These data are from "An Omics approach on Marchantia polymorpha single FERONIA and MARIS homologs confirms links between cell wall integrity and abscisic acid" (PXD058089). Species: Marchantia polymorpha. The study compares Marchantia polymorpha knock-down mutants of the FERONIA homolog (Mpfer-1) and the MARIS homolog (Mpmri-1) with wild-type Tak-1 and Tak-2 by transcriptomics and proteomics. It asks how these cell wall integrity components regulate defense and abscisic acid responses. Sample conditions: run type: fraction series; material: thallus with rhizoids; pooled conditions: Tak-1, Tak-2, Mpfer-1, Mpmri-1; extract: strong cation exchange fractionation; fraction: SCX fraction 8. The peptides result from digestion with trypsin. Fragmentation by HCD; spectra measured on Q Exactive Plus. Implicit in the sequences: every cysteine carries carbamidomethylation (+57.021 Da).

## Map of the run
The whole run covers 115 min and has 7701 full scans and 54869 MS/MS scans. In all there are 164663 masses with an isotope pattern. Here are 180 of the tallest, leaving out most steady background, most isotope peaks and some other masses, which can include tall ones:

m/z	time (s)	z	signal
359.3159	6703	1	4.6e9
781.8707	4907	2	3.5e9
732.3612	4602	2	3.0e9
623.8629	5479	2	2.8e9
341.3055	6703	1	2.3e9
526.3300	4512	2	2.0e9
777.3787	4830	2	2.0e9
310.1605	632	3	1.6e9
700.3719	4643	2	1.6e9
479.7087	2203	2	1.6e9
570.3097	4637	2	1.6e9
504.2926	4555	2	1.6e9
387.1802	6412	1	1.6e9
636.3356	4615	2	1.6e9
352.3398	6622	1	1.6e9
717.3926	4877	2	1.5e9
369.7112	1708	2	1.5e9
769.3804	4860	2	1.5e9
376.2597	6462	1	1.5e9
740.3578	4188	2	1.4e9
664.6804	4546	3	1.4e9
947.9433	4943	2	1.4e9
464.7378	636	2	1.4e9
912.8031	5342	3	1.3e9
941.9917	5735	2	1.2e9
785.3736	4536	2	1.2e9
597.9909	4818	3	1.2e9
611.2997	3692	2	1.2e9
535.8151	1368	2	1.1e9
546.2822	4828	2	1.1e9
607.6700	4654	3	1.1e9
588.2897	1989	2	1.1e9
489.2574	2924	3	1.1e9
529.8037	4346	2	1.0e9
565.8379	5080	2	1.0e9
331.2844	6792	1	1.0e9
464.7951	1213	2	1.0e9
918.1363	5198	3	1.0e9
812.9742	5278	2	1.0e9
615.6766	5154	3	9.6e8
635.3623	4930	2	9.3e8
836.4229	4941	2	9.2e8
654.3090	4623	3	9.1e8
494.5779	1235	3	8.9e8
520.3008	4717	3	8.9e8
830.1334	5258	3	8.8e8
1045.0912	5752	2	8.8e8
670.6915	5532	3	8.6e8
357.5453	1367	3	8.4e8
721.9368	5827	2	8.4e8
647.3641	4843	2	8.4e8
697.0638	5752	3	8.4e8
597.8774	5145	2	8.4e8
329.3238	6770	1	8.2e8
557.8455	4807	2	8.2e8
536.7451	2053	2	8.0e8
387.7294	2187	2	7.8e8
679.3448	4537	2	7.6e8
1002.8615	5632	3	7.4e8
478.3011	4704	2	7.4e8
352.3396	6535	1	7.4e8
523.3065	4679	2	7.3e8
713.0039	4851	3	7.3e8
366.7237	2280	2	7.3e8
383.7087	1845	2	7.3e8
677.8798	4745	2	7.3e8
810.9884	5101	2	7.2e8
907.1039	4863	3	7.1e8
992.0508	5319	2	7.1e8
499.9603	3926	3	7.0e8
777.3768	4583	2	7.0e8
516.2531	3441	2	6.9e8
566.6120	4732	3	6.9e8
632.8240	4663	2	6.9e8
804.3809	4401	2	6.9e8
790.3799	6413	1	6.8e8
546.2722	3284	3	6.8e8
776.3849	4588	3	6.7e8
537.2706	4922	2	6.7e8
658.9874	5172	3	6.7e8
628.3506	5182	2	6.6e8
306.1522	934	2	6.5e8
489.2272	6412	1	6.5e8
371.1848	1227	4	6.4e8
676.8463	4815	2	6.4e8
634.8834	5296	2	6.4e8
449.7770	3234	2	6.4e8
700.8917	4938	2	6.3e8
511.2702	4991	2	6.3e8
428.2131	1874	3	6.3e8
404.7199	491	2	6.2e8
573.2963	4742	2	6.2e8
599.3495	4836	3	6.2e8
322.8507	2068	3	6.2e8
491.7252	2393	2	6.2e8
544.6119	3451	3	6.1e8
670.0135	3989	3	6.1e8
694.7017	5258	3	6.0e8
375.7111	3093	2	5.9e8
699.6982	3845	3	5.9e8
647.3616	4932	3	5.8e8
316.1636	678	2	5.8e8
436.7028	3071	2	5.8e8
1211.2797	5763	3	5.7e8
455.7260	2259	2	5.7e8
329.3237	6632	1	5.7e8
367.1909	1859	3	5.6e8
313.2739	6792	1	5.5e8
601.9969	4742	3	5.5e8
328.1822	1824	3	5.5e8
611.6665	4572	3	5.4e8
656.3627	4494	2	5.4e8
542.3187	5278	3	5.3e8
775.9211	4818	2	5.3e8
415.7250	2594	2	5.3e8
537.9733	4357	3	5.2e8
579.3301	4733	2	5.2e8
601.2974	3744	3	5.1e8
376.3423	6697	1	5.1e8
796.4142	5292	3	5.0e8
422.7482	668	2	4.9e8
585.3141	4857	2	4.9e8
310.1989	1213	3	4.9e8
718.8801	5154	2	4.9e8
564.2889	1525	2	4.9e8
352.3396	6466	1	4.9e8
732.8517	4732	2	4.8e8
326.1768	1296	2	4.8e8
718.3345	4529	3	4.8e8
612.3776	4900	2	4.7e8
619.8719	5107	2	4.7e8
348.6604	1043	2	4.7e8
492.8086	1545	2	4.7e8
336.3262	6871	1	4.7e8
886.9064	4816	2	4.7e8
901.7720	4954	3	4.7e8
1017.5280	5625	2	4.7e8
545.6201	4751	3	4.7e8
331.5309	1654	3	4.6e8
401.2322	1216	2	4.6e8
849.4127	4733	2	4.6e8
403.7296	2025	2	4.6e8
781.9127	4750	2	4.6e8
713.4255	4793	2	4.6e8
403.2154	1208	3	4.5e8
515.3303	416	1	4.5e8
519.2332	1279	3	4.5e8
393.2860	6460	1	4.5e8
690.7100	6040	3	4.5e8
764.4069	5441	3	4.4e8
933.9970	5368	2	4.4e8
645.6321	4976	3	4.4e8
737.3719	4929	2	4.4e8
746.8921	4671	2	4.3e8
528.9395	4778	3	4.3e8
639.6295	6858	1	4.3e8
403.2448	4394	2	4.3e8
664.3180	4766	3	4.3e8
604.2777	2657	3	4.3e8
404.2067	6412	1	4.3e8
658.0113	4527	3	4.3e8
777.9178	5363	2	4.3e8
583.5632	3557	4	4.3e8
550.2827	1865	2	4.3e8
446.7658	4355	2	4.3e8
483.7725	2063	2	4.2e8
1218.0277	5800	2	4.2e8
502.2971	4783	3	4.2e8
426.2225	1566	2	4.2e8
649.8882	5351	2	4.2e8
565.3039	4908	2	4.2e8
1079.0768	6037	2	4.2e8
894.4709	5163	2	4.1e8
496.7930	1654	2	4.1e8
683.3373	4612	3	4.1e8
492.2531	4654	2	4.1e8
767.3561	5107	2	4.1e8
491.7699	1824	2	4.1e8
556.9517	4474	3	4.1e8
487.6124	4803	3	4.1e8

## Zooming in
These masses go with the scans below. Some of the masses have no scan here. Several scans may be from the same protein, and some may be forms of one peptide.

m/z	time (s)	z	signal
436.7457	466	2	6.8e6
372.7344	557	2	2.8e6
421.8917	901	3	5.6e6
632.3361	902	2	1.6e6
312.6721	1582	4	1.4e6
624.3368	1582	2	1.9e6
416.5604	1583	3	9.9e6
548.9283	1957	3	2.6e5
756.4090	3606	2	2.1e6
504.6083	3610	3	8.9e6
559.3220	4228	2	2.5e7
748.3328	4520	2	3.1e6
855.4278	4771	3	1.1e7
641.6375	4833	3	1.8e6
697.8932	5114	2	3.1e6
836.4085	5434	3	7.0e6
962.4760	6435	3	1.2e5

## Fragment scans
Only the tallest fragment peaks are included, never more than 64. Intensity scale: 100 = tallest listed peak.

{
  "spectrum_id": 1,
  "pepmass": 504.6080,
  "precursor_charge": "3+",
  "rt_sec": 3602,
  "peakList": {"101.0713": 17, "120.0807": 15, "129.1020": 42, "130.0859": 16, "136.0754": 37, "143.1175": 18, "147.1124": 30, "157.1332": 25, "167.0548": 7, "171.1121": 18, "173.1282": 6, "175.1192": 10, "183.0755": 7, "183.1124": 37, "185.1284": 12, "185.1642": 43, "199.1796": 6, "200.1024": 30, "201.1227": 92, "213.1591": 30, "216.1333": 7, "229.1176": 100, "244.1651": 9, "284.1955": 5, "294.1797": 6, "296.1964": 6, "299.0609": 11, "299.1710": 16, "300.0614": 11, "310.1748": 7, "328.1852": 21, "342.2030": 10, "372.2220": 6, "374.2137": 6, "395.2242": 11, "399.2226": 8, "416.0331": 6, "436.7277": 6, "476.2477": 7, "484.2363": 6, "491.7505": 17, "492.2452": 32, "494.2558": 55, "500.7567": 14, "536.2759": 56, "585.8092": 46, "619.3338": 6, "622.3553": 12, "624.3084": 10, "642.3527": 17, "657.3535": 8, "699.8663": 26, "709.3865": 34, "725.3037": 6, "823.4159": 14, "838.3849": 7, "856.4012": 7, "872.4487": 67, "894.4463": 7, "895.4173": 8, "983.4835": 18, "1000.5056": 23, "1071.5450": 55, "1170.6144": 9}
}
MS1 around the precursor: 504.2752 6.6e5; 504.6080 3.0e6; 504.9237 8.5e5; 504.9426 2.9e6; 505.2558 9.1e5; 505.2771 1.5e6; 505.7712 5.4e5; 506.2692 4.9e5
Interpreted peaks: 147.1124 [y1], 310.1748 [y2], 494.2558 [y4], 622.3553 [y5], 709.3865 [y6], 872.4487 [y7], 436.7277 [y7²⁺], 1000.5056 [y8], 500.7567 [y8²⁺], 1071.5450 [y9], 536.2759 [y9²⁺], 1170.6144 [y10], 585.8092 [y10²⁺], 642.3527 [y11²⁺], 699.8663 [y12²⁺], 229.1176 [b2], 342.2030 [b3], 129.1020 [y1-H2O], 130.0859 [y1-NH3], 476.2477 [y4-H2O], 983.4835 [y8-NH3], 491.7505 [y8-H2O²⁺], 492.2452 [y8-NH3²⁺], 201.1227 [a2], 143.1175 [internal VA-CO], 171.1121 [internal VA], 185.1642 [internal IV-CO], 200.1024 [internal AQ], 213.1591 [internal IV], 216.1333 [internal SK], 284.1955 [internal IVA], 299.1710 [internal VAQ], 328.1852 [internal DIV], 399.2226 [internal DIVA], 101.0713 [imm. Q], 136.0754 [imm. Y]
Best hit: LDIVAQYSKPSYK (prob. 99%)
From: Flavodoxin-like domain-containing protein (AXG93_1052s1090, A0A176VWM7)

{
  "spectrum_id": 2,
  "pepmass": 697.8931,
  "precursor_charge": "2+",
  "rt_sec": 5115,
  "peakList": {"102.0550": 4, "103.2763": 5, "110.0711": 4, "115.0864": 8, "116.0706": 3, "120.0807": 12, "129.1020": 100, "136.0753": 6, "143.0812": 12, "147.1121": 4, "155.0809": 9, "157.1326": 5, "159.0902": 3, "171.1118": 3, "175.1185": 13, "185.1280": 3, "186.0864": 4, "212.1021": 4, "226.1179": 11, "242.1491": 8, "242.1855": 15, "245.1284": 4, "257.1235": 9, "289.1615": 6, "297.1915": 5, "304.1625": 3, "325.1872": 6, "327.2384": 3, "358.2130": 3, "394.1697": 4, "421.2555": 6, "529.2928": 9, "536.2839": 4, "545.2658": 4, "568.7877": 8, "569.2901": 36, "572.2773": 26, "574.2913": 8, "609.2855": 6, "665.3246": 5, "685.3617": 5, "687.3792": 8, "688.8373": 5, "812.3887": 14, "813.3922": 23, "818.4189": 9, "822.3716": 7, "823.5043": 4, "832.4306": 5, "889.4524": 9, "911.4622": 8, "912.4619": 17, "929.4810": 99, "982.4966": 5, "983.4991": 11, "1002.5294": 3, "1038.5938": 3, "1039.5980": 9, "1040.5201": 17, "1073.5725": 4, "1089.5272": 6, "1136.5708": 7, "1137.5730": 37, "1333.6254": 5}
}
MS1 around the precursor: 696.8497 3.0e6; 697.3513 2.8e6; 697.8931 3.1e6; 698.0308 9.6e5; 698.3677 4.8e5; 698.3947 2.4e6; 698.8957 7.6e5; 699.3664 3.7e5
Interpreted peaks: 175.1185 [y1], 289.1615 [y2], 572.2773 [y5], 685.3617 [y6], 832.4306 [y7], 929.4810 [y8], 529.2928 [y9²⁺], 823.5043 [b7], 912.4619 [y8-NH3], 358.2130 [internal PFL], 102.0550 [imm. E], 120.0807 [imm. F]
Best hit: (pyro)-QLLKPFLPGENR (prob. 99%)
From: Flavodoxin-like domain-containing protein (AXG93_1052s1090, A0A176VWM7)
Another precursor seems to contribute: AANPGAVFEDFVR, 2+, precursor 696.85. Ions: 143.0812 [b2], 257.1235 [b3], 421.2555 [y3], 536.2839 [y4], 665.3246 [y5], 812.3887 [y6], 911.4622 [y7], 982.4966 [y8], 1136.5708 [y10]

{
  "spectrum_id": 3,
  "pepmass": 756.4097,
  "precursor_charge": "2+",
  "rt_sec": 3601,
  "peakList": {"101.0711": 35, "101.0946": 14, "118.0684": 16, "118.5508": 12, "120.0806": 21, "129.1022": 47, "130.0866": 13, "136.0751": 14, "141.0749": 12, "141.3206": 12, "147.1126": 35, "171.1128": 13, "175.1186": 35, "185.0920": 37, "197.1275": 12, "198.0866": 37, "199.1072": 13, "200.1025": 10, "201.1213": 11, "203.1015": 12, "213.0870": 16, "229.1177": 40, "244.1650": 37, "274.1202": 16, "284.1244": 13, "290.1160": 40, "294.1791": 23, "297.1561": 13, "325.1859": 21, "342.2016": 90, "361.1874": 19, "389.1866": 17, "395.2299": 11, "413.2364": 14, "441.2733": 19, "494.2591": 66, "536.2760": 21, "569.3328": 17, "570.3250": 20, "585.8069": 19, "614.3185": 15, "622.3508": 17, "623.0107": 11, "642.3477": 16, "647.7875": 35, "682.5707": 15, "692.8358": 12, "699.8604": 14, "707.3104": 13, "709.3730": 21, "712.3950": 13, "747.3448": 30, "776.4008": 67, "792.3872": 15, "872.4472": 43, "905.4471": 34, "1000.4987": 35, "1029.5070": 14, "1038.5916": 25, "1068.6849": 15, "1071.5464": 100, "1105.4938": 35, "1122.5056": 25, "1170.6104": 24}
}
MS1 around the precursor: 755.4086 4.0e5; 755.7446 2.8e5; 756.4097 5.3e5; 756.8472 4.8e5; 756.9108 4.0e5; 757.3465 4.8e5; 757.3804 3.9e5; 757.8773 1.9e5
Same neutral mass as scan 1, at another charge and at about the same time. Recurring here: that scan's y7, y8, y9, y9²⁺, y10, y10²⁺, y11²⁺ and y12²⁺.
Interpreted peaks: 147.1126 [y1], 494.2591 [y4], 622.3508 [y5], 872.4472 [y7], 1000.4987 [y8], 1071.5464 [y9], 536.2760 [y9²⁺], 1170.6104 [y10], 585.8069 [y10²⁺], 642.3477 [y11²⁺], 699.8604 [y12²⁺], 229.1177 [b2], 342.2016 [b3], 441.2733 [b4], 129.1022 [y1-H2O], 130.0866 [y1-NH3], 201.1213 [a2], 101.0711 [imm. Q], 136.0751 [imm. Y]
Best hit: LDIVAQYSKPSYK (prob. 99%)
From: Flavodoxin-like domain-containing protein (AXG93_1052s1090, A0A176VWM7)

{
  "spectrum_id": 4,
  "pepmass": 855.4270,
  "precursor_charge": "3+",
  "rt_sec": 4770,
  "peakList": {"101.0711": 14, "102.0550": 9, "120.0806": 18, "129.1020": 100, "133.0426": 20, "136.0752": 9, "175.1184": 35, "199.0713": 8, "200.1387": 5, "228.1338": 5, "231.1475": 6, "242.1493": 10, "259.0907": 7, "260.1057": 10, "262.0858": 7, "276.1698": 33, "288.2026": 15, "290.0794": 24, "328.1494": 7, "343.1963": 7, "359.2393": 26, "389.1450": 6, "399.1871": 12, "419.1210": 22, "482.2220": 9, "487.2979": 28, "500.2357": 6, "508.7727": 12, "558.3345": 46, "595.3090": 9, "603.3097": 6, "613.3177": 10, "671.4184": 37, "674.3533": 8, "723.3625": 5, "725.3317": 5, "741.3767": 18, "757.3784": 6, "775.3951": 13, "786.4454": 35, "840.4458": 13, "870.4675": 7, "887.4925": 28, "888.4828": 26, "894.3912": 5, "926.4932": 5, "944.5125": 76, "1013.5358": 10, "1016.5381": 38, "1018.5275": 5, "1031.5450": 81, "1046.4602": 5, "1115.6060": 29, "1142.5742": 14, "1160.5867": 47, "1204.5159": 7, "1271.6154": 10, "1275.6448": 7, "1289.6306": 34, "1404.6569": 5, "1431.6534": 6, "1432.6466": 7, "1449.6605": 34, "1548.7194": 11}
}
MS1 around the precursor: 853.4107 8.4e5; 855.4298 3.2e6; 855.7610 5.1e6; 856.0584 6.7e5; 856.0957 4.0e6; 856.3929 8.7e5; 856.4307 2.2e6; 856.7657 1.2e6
Interpreted peaks: 175.1184 [y1], 288.2026 [y2], 359.2393 [y3], 487.2979 [y4], 558.3345 [y5], 671.4184 [y6], 786.4454 [y7], 887.4925 [y8], 944.5125 [y9], 1031.5450 [y10], 1160.5867 [y11], 1289.6306 [y12], 1449.6605 [y13], 725.3317 [y13²⁺], 1548.7194 [y14], 276.1698 [b2], 603.3097 [b5], 674.3533 [b6], 775.3951 [b7], 888.4828 [b8], 1016.5381 [b9], 508.7727 [b9²⁺], 1115.6060 [b10], 1275.6448 [b11], 1013.5358 [y10-H2O], 1142.5742 [y11-H2O], 1271.6154 [y12-H2O], 1431.6534 [y13-H2O], 757.3784 [b7-H2O], 870.4675 [b8-H2O], 200.1387 [internal QV-CO], 228.1338 [internal QV], 242.1493 [internal LQ], 259.0907 [internal EE], 260.1057 [internal VC], 262.0858 [internal CE-CO], 290.0794 [internal CE], 328.1494 [internal PTE], 343.1963 [internal TLQ], 389.1450 [internal VCE], 399.1871 [internal PTEA], 419.1210 [internal CEE], 500.2357 [internal PTEAT], 613.3177 [internal PTEATL], 101.0711 [imm. Q], 102.0550 [imm. E], 120.0806 [imm. F], 133.0426 [imm. C(cam)], 1432.6466 [y13-H2O 13C]
Best hit: FKPTEATLQVCEESGTDLAQAIR (prob. 99%)
From: Flavodoxin-like domain-containing protein (AXG93_1052s1090, A0A176VWM7)

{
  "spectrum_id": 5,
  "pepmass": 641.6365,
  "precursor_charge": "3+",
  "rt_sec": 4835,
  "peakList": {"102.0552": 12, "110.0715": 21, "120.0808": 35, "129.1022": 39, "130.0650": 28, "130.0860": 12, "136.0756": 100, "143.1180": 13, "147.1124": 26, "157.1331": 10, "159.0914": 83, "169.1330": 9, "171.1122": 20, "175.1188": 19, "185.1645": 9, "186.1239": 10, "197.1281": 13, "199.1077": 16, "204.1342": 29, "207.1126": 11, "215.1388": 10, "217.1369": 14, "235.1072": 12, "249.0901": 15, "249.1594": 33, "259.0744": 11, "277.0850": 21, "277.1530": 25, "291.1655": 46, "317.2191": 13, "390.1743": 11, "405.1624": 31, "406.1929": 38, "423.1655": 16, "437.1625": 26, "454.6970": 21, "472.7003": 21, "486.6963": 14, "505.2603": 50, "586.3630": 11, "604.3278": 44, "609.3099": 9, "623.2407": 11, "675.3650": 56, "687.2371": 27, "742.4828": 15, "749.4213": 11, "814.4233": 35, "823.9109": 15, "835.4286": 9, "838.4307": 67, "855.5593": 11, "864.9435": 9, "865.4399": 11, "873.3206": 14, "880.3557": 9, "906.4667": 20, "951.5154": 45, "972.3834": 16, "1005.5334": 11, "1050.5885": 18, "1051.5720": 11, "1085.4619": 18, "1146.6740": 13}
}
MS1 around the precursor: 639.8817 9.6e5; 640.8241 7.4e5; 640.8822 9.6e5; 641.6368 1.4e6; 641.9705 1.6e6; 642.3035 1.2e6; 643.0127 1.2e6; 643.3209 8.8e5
Interpreted peaks: 147.1124 [y1], 204.1342 [y2], 291.1655 [y3], 406.1929 [y4], 505.2603 [y5], 604.3278 [y6], 675.3650 [y7], 838.4307 [y8], 951.5154 [y9], 1050.5885 [y10], 823.9109 [y15²⁺], 277.0850 [b2], 687.2371 [b6], 873.3206 [b7], 437.1625 [b7²⁺], 972.3834 [b8], 486.6963 [b8²⁺], 1085.4619 [b9], 129.1022 [y1-H2O], 130.0860 [y1-NH3], 186.1239 [y2-H2O], 259.0744 [b2-H2O], 623.2407 [b6-CH4SO], 249.0901 [a2], 143.1180 [internal AV-CO], 171.1122 [internal AV], 207.1126 [internal YA-CO], 235.1072 [internal YA], 249.1594 [internal LY-CO], 277.1530 [internal LY], 102.0552 [imm. E], 110.0715 [imm. H], 136.0756 [imm. Y], 159.0914 [imm. W]
Best hit: M(ox)ETGDHWVLYAVVDSGK (prob. 99%)
From: Flavodoxin-like domain-containing protein (AXG93_1052s1090, A0A176VWM7)

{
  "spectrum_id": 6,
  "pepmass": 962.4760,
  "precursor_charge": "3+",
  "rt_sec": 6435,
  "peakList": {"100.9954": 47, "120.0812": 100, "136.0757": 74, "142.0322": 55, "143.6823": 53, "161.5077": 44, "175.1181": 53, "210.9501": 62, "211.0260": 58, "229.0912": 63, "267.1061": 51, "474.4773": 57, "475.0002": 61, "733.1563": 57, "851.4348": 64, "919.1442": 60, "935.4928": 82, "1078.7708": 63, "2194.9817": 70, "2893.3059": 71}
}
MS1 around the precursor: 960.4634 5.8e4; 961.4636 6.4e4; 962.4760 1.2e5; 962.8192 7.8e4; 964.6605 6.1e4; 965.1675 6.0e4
Interpreted peaks: no ion series assigned
Best hit: none found

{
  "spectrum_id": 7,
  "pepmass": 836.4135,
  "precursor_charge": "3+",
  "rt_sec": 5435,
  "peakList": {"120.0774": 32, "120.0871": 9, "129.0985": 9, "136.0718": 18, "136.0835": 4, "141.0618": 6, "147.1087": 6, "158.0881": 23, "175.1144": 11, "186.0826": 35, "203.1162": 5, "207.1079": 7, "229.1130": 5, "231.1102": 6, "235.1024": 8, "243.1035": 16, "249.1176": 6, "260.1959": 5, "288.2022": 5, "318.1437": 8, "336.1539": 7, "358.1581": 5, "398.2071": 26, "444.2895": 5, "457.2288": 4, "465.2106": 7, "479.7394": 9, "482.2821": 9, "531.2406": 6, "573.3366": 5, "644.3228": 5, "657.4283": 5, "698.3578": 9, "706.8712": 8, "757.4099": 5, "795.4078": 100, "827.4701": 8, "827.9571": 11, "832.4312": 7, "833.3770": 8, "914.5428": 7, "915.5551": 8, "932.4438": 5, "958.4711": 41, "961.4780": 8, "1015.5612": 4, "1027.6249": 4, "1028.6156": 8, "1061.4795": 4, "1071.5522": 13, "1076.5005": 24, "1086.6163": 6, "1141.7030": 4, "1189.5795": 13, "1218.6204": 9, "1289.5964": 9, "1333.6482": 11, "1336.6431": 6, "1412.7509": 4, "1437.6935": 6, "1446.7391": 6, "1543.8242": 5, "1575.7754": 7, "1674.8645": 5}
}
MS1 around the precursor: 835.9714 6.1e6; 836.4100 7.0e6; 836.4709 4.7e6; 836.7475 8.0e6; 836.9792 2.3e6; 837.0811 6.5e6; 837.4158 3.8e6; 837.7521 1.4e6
Interpreted peaks: 482.2821 [y4], 698.3578 [y6], 795.4078 [y7], 398.2071 [y7²⁺], 958.4711 [y8], 479.7394 [y8²⁺], 1071.5522 [y9], 1218.6204 [y10], 1333.6482 [y11], 1446.7391 [y12], 1575.7754 [y13], 833.3770 [b8], 932.4438 [b9], 1061.4795 [b10], 1289.5964 [b12], 358.1581 [internal ELD], 457.2288 [internal VELD]
Best hit: NAGFTDQVVELDFLYPSEGIHR (prob. 90%)
From: non-specific serine/threonine protein kinase (AXG93_4697s1000, A0A176VNG9)
Another precursor seems to contribute: SFTFIDECVEGVLR, 2+, precursor 836.41. Ions: 288.2022 [y2], 336.1539 [b3], 444.2895 [y4], 573.3366 [y5], 832.4312 [y7], 961.4780 [y8], 1076.5005 [y9], 1189.5795 [y10], 1437.6935 [y12]

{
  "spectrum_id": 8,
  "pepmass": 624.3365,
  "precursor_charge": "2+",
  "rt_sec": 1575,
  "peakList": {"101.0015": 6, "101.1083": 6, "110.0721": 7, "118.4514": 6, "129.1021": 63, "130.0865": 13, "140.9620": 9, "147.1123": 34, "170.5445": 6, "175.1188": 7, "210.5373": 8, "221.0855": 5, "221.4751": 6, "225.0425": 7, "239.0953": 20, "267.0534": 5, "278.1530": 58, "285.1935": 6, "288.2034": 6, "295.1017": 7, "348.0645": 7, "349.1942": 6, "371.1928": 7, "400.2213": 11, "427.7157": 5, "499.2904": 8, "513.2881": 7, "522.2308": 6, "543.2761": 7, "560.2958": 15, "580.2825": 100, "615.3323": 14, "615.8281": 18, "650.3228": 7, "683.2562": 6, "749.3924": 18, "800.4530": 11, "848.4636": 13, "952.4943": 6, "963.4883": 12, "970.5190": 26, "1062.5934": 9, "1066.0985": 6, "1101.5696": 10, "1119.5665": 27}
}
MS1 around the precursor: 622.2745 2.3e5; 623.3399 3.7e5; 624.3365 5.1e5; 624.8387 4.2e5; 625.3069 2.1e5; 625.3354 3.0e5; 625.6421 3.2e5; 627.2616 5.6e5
Interpreted peaks: 147.1123 [y1], 278.1530 [y2], 522.2308 [y4], 650.3228 [y5], 749.3924 [y6], 848.4636 [y7], 963.4883 [y8], 1119.5665 [y10], 560.2958 [y10²⁺], 285.1935 [b3], 400.2213 [b4], 499.2904 [b5], 970.5190 [b9], 1101.5696 [b10], 129.1021 [y1-H2O], 130.0865 [y1-NH3], 101.1083 [a1], 615.3323 [precursor-H2O²⁺], 615.8281 [precursor-NH3²⁺], 371.1928 [internal GVDV]
Best hit: KGVDVVKEDMK (prob. 99%)
From: Flavodoxin-like domain-containing protein (AXG93_1052s1090, A0A176VWM7)

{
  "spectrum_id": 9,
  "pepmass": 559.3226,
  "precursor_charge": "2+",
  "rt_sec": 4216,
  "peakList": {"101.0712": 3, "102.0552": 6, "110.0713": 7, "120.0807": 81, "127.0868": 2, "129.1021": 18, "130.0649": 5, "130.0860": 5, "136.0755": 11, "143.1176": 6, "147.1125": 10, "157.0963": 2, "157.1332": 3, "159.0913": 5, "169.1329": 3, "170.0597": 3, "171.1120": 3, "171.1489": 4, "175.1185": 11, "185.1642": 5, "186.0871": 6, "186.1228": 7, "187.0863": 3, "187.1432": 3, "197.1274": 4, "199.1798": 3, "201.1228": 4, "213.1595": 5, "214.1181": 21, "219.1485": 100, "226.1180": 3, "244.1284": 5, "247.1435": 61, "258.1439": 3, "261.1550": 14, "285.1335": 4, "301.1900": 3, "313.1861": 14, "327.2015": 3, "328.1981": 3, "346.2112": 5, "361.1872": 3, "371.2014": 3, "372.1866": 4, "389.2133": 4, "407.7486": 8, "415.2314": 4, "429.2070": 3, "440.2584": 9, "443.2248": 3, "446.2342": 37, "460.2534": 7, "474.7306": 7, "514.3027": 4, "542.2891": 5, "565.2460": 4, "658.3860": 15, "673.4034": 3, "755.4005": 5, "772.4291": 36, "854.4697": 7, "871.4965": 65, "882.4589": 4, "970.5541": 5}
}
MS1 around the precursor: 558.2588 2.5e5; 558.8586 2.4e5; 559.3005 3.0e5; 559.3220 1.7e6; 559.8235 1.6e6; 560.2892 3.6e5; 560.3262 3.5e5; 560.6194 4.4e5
Interpreted peaks: 147.1125 [y1], 261.1550 [y2], 389.2133 [y3], 446.2342 [y4], 658.3860 [y6], 772.4291 [y7], 871.4965 [y8], 247.1435 [b2], 346.2112 [b3], 460.2534 [b4], 129.1021 [y1-H2O], 130.0860 [y1-NH3], 244.1284 [y2-NH3], 371.2014 [y3-H2O], 372.1866 [y3-NH3], 429.2070 [y4-NH3], 755.4005 [y7-NH3], 854.4697 [y8-NH3], 328.1981 [b3-H2O], 443.2248 [b4-NH3], 219.1485 [a2], 143.1176 [internal LG-CO], 171.1120 [internal LG], 185.1642 [internal VL-CO], 186.0871 [internal GQ], 186.1228 [internal VN-CO], 213.1595 [internal VL], 214.1181 [internal VN], 313.1861 [internal VVN], 327.2015 [internal NVL], 101.0712 [imm. Q], 120.0807 [imm. F]
Best hit: FVVNVLGQNK (prob. 99%)
From: Flavodoxin-like domain-containing protein (AXG93_1052s1090, A0A176VWM7)

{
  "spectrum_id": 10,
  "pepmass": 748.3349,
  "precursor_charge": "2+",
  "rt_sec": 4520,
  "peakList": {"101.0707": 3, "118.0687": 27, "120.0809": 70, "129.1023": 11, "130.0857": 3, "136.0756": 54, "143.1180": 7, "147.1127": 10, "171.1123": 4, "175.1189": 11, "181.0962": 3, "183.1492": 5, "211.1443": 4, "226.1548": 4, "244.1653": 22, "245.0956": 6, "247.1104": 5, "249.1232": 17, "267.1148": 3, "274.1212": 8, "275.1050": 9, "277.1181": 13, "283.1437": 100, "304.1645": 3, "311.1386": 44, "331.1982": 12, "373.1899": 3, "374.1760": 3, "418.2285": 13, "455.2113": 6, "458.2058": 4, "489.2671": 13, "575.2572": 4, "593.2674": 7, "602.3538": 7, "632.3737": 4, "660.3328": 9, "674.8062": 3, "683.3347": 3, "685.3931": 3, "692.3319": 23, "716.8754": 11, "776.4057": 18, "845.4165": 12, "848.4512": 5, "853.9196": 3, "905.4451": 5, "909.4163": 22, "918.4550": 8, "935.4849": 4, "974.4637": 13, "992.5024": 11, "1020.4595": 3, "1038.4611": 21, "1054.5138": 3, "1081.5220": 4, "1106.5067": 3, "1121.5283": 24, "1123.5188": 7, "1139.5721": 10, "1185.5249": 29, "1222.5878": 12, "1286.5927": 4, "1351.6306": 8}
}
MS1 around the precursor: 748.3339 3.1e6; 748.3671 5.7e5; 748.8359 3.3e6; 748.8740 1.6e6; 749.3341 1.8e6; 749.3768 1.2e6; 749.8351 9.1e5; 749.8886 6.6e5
Interpreted peaks: 147.1127 [y1], 244.1653 [y2], 331.1982 [y3], 418.2285 [y4], 489.2671 [y5], 602.3538 [y6], 909.4163 [y8], 455.2113 [y8²⁺], 1038.4611 [y9], 1185.5249 [y10], 593.2674 [y10²⁺], 674.8062 [y11²⁺], 311.1386 [b2], 458.2058 [b3], 129.1023 [y1-H2O], 130.0857 [y1-NH3], 226.1548 [y2-H2O], 845.4165 [y8-CH4SO], 974.4637 [y9-CH4SO], 1020.4595 [y9-H2O], 1121.5283 [y10-CH4SO], 283.1437 [a2], 249.1232 [internal FE-CO], 277.1181 [internal FE], 120.0809 [imm. F], 136.0756 [imm. Y]
Best hit: FYFECM(ox)LASSPK (prob. 99%)
From: Flavodoxin-like domain-containing protein (AXG93_1052s1090, A0A176VWM7)

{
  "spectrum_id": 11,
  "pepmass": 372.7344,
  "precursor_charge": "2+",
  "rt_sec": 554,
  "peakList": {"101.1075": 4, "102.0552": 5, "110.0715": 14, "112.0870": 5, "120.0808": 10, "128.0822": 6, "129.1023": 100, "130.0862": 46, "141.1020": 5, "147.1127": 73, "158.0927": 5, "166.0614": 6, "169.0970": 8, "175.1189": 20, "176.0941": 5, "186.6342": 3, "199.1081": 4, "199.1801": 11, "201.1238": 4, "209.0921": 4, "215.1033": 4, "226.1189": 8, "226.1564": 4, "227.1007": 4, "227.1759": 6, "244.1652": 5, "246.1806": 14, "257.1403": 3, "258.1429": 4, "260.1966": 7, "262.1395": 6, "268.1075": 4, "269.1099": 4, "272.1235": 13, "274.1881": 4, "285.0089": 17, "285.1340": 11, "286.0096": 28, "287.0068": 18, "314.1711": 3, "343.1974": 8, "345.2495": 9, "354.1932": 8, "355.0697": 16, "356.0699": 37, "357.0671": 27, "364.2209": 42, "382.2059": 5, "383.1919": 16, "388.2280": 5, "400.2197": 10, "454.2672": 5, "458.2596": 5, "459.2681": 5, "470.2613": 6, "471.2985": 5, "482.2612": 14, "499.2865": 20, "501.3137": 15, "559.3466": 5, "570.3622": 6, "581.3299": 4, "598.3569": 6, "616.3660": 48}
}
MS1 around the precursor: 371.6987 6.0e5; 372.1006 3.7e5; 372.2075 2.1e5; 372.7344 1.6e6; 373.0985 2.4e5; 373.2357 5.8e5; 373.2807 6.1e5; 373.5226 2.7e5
Against scan 8, the neutral mass is about 503.20 Da lighter. Shared peaks include scan 8's b4, b5 and y1. Shifted by that mass: scan 8's b10 to 598.3569 (b6 here), y6 to 246.1806 (y2 here), y10 to 616.3660 (y6 here).
Interpreted peaks: 147.1127 [y1], 246.1806 [y2], 345.2495 [y3], 559.3466 [y5], 616.3660 [y6], 400.2197 [b4], 499.2865 [b5], 598.3569 [b6], 129.1023 [y1-H2O], 130.0862 [y1-NH3], 169.0970 [b2-NH3], 382.2059 [b4-H2O], 383.1919 [b4-NH3], 482.2612 [b5-NH3], 581.3299 [b6-NH3], 101.1075 [a1], 570.3622 [a6], 364.2209 [precursor-NH3²⁺], 272.1235 [internal GVD], 314.1711 [internal VDV]
Best hit: KGVDVVK (prob. 99%)
From: Flavodoxin-like domain-containing protein (AXG93_1052s1090, A0A176VWM7)

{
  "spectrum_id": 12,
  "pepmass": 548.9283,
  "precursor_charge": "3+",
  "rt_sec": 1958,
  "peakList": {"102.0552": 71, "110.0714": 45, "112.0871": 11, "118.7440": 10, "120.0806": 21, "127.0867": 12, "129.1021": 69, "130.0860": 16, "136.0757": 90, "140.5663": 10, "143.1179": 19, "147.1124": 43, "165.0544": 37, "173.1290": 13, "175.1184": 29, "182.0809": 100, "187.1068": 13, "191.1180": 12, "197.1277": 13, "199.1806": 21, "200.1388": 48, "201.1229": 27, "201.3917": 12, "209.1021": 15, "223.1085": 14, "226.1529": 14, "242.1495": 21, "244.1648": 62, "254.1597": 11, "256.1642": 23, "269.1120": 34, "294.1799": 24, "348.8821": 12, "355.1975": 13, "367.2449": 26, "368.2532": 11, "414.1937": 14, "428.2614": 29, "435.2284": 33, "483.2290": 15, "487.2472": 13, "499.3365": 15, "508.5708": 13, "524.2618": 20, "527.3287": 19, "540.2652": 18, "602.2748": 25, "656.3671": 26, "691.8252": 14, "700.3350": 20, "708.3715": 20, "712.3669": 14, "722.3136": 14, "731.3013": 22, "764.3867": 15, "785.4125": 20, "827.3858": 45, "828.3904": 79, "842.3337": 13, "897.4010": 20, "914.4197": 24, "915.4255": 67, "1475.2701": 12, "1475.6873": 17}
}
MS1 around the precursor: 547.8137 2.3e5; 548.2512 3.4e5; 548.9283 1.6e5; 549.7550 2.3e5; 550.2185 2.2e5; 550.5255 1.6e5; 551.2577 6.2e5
Interpreted peaks: 147.1124 [y1], 244.1648 [y2], 487.2472 [y4], 602.2748 [y5], 428.2614 [b4], 527.3287 [b5], 656.3671 [b6], 785.4125 [b7], 129.1021 [y1-H2O], 130.0860 [y1-NH3], 226.1529 [y2-H2O], 355.1975 [y3-NH3], 499.3365 [a5], 102.0552 [imm. E], 112.0871 [imm. R-NH3]
Best hit: GRLTVEEEEDDQPK (prob. 99%)
From: non-specific serine/threonine protein kinase (AXG93_4697s1000, A0A176VNG9)
Another precursor seems to contribute: RPITEDDSY, 2+, precursor 548.25. Ions: 182.0809 [y1], 254.1597 [b2], 269.1120 [y2], 367.2449 [b3], 827.3858 [b7], 842.3337 [y7], 914.4197 [b8]

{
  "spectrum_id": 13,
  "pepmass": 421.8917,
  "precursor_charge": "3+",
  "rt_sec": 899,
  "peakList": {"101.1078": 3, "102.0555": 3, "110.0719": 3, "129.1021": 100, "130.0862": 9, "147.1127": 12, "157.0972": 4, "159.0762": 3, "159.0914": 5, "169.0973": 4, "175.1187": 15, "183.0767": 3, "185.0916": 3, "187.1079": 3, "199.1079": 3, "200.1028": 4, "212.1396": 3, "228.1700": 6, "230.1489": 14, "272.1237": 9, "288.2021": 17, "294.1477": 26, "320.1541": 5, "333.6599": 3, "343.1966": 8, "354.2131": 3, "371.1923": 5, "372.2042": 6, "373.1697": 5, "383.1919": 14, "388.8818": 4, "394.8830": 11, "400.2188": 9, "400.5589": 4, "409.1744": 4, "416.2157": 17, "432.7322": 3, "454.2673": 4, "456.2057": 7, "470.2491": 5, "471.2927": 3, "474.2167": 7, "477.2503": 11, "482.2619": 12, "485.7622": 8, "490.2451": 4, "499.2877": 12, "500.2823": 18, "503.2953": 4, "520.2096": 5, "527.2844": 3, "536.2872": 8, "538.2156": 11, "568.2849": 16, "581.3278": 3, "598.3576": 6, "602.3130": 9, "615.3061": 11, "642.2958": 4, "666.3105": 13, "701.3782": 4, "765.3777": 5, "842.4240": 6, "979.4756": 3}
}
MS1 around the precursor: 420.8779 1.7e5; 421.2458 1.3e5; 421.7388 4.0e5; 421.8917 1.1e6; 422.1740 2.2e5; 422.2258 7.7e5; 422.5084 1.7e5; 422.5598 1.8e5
Relative to scan 8, this peptide measures about 15.99 Da heavier. Recurring here: scan 8's b4, b5 and y1. Moved by the same mass: scan 8's y2 to 294.1477, y4 to 538.2156, y5 to 666.3105, y6 to 765.3777, y8 to 979.4756.
Interpreted peaks: 147.1127 [y1], 294.1477 [y2], 409.1744 [y3], 538.2156 [y4], 666.3105 [y5], 333.6599 [y5²⁺], 765.3777 [y6], 383.1919 [y6²⁺], 432.7322 [y7²⁺], 979.4756 [y8], 490.2451 [y8²⁺], 568.2849 [y10²⁺], 400.2188 [b4], 499.2877 [b5], 598.3576 [b6], 485.7622 [b9²⁺], 129.1021 [y1-H2O], 130.0862 [y1-NH3], 230.1489 [y2-CH4SO], 474.2167 [y4-CH4SO], 520.2096 [y4-H2O], 602.3130 [y5-CH4SO], 701.3782 [y6-CH4SO], 536.2872 [y10-CH4SO²⁺], 169.0973 [b2-NH3], 482.2619 [b5-NH3], 581.3278 [b6-NH3], 477.2503 [b9-NH3²⁺], 101.1078 [a1], 471.2927 [a5], 400.5589 [precursor-CH4SO³⁺], 416.2157 [precursor-NH3³⁺], 272.1237 [internal GVD], 371.1923 [internal GVDV], 373.1697 [internal KED], 102.0555 [imm. E]
Best hit: KGVDVVKEDM(ox)K (prob. 99%)
From: Flavodoxin-like domain-containing protein (AXG93_1052s1090, A0A176VWM7)

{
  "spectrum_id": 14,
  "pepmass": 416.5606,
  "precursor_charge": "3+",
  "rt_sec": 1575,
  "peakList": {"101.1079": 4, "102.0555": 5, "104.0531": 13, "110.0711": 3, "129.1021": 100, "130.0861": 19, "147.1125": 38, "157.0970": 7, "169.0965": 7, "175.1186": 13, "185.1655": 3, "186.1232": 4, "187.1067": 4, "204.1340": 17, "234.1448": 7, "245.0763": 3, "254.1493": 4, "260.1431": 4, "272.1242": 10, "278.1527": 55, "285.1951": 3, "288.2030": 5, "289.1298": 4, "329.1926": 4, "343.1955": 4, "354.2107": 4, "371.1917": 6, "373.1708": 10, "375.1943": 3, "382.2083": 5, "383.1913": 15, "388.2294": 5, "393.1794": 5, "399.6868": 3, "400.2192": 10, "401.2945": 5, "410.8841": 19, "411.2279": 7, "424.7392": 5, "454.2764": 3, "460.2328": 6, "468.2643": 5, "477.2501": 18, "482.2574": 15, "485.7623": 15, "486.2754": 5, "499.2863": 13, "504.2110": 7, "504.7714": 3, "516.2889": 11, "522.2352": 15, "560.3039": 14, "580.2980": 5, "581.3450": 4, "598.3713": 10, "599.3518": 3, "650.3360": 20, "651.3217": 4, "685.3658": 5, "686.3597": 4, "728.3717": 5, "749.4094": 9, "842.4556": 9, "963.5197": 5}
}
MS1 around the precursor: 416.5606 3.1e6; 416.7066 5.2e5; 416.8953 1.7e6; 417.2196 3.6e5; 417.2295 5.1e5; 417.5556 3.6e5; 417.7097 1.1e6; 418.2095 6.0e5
The same neutral mass as scan 8, at another charge and at about the same time. Recurring here: scan 8's b3, b4, b5, y1 and y2.
Interpreted peaks: 147.1125 [y1], 278.1527 [y2], 393.1794 [y3], 375.1943 [y6²⁺], 186.1232 [b2], 285.1951 [b3], 400.2192 [b4], 499.2863 [b5], 485.7623 [b9²⁺], 129.1021 [y1-H2O], 130.0861 [y1-NH3], 260.1431 [y2-H2O], 504.2110 [y4-H2O], 169.0965 [b2-NH3], 382.2083 [b4-H2O], 383.1913 [b4-NH3], 482.2574 [b5-NH3], 477.2501 [b9-NH3²⁺], 101.1079 [a1], 410.8841 [precursor-NH3³⁺], 157.0970 [internal GV], 245.0763 [internal ED], 272.1242 [internal GVD], 371.1917 [internal GVDV], 373.1708 [internal KED], 102.0555 [imm. E], 104.0531 [imm. M]
Best hit: KGVDVVKEDMK (prob. 99%)
From: Flavodoxin-like domain-containing protein (AXG93_1052s1090, A0A176VWM7)

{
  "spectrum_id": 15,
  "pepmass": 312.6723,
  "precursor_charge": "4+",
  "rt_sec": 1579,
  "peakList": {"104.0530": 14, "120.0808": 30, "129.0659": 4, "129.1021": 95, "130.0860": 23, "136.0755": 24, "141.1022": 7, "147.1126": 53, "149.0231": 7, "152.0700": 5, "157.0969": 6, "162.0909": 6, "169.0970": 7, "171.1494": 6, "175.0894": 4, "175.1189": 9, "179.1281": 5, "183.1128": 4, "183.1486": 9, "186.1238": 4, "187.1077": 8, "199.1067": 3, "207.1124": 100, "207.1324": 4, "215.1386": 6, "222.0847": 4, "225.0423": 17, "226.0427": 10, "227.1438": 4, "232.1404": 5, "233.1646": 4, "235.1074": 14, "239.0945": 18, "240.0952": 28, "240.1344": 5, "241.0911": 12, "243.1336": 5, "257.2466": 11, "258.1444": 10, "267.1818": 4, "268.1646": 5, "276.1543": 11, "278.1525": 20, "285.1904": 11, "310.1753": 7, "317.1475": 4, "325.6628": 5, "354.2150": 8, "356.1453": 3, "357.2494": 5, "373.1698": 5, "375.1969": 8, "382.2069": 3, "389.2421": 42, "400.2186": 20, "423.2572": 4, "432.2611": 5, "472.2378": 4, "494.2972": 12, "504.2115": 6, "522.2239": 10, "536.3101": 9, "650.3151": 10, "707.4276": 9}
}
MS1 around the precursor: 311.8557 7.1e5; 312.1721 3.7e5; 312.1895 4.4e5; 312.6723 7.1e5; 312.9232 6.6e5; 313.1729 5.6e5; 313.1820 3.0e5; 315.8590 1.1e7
The same neutral mass as scan 14, in a different charge state and at about the same time. Shared peaks include scan 14's b2, b3, b4, y1, y2 and y6²⁺.
Interpreted peaks: 147.1126 [y1], 278.1525 [y2], 522.2239 [y4], 650.3151 [y5], 325.6628 [y5²⁺], 375.1969 [y6²⁺], 186.1238 [b2], 285.1904 [b3], 400.2186 [b4], 129.1021 [y1-H2O], 130.0860 [y1-NH3], 504.2115 [y4-H2O], 317.1475 [y5-NH3²⁺], 169.0970 [b2-NH3], 267.1818 [b3-H2O], 268.1646 [b3-NH3], 382.2069 [b4-H2O], 373.1698 [internal KED], 472.2378 [internal VKED], 104.0530 [imm. M]
Best hit: KGVDVVKEDMK (prob. 99%)
From: Flavodoxin-like domain-containing protein (AXG93_1052s1090, A0A176VWM7)

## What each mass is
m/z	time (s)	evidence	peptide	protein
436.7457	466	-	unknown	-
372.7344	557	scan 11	KGVDVVK	Flavodoxin-like domain-containing protein (A0A176VWM7)
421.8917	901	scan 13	KGVDVVKEDM(ox)K	Flavodoxin-like domain-containing protein (A0A176VWM7)
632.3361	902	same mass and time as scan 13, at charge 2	KGVDVVKEDM(ox)K	Flavodoxin-like domain-containing protein (A0A176VWM7)
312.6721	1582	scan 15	KGVDVVKEDMK	Flavodoxin-like domain-containing protein (A0A176VWM7)
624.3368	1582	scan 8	KGVDVVKEDMK	Flavodoxin-like domain-containing protein (A0A176VWM7)
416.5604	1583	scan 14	KGVDVVKEDMK	Flavodoxin-like domain-containing protein (A0A176VWM7)
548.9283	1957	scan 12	GRLTVEEEEDDQPK	non-specific serine/threonine protein kinase (A0A176VNG9)
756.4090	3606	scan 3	LDIVAQYSKPSYK	Flavodoxin-like domain-containing protein (A0A176VWM7)
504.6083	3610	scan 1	LDIVAQYSKPSYK	Flavodoxin-like domain-containing protein (A0A176VWM7)
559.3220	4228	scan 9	FVVNVLGQNK	Flavodoxin-like domain-containing protein (A0A176VWM7)
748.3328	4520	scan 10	FYFECM(ox)LASSPK	Flavodoxin-like domain-containing protein (A0A176VWM7)
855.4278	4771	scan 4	FKPTEATLQVCEESGTDLAQAIR	Flavodoxin-like domain-containing protein (A0A176VWM7)
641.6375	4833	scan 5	M(ox)ETGDHWVLYAVVDSGK	Flavodoxin-like domain-containing protein (A0A176VWM7)
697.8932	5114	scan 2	(pyro)-QLLKPFLPGENR	Flavodoxin-like domain-containing protein (A0A176VWM7)
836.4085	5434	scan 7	NAGFTDQVVELDFLYPSEGIHR	non-specific serine/threonine protein kinase (A0A176VNG9)
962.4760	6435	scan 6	unknown	-

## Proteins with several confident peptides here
- Scans 1, 2, 3, 4, 5, 8, 9, 10, 11, 13, 14 and 15: 8 peptides of Flavodoxin-like domain-containing protein (AXG93_1052s1090, A0A176VWM7). These scans cover residues 316-327, 336-348, 351-361, 567-589, 669-678, 685-696 and 727-743 of its 762 residues.
- Scans 7 and 12: 2 peptides of non-specific serine/threonine protein kinase (AXG93_4697s1000, A0A176VNG9). These scans cover residues 517-530 and 707-728 of its 795 residues.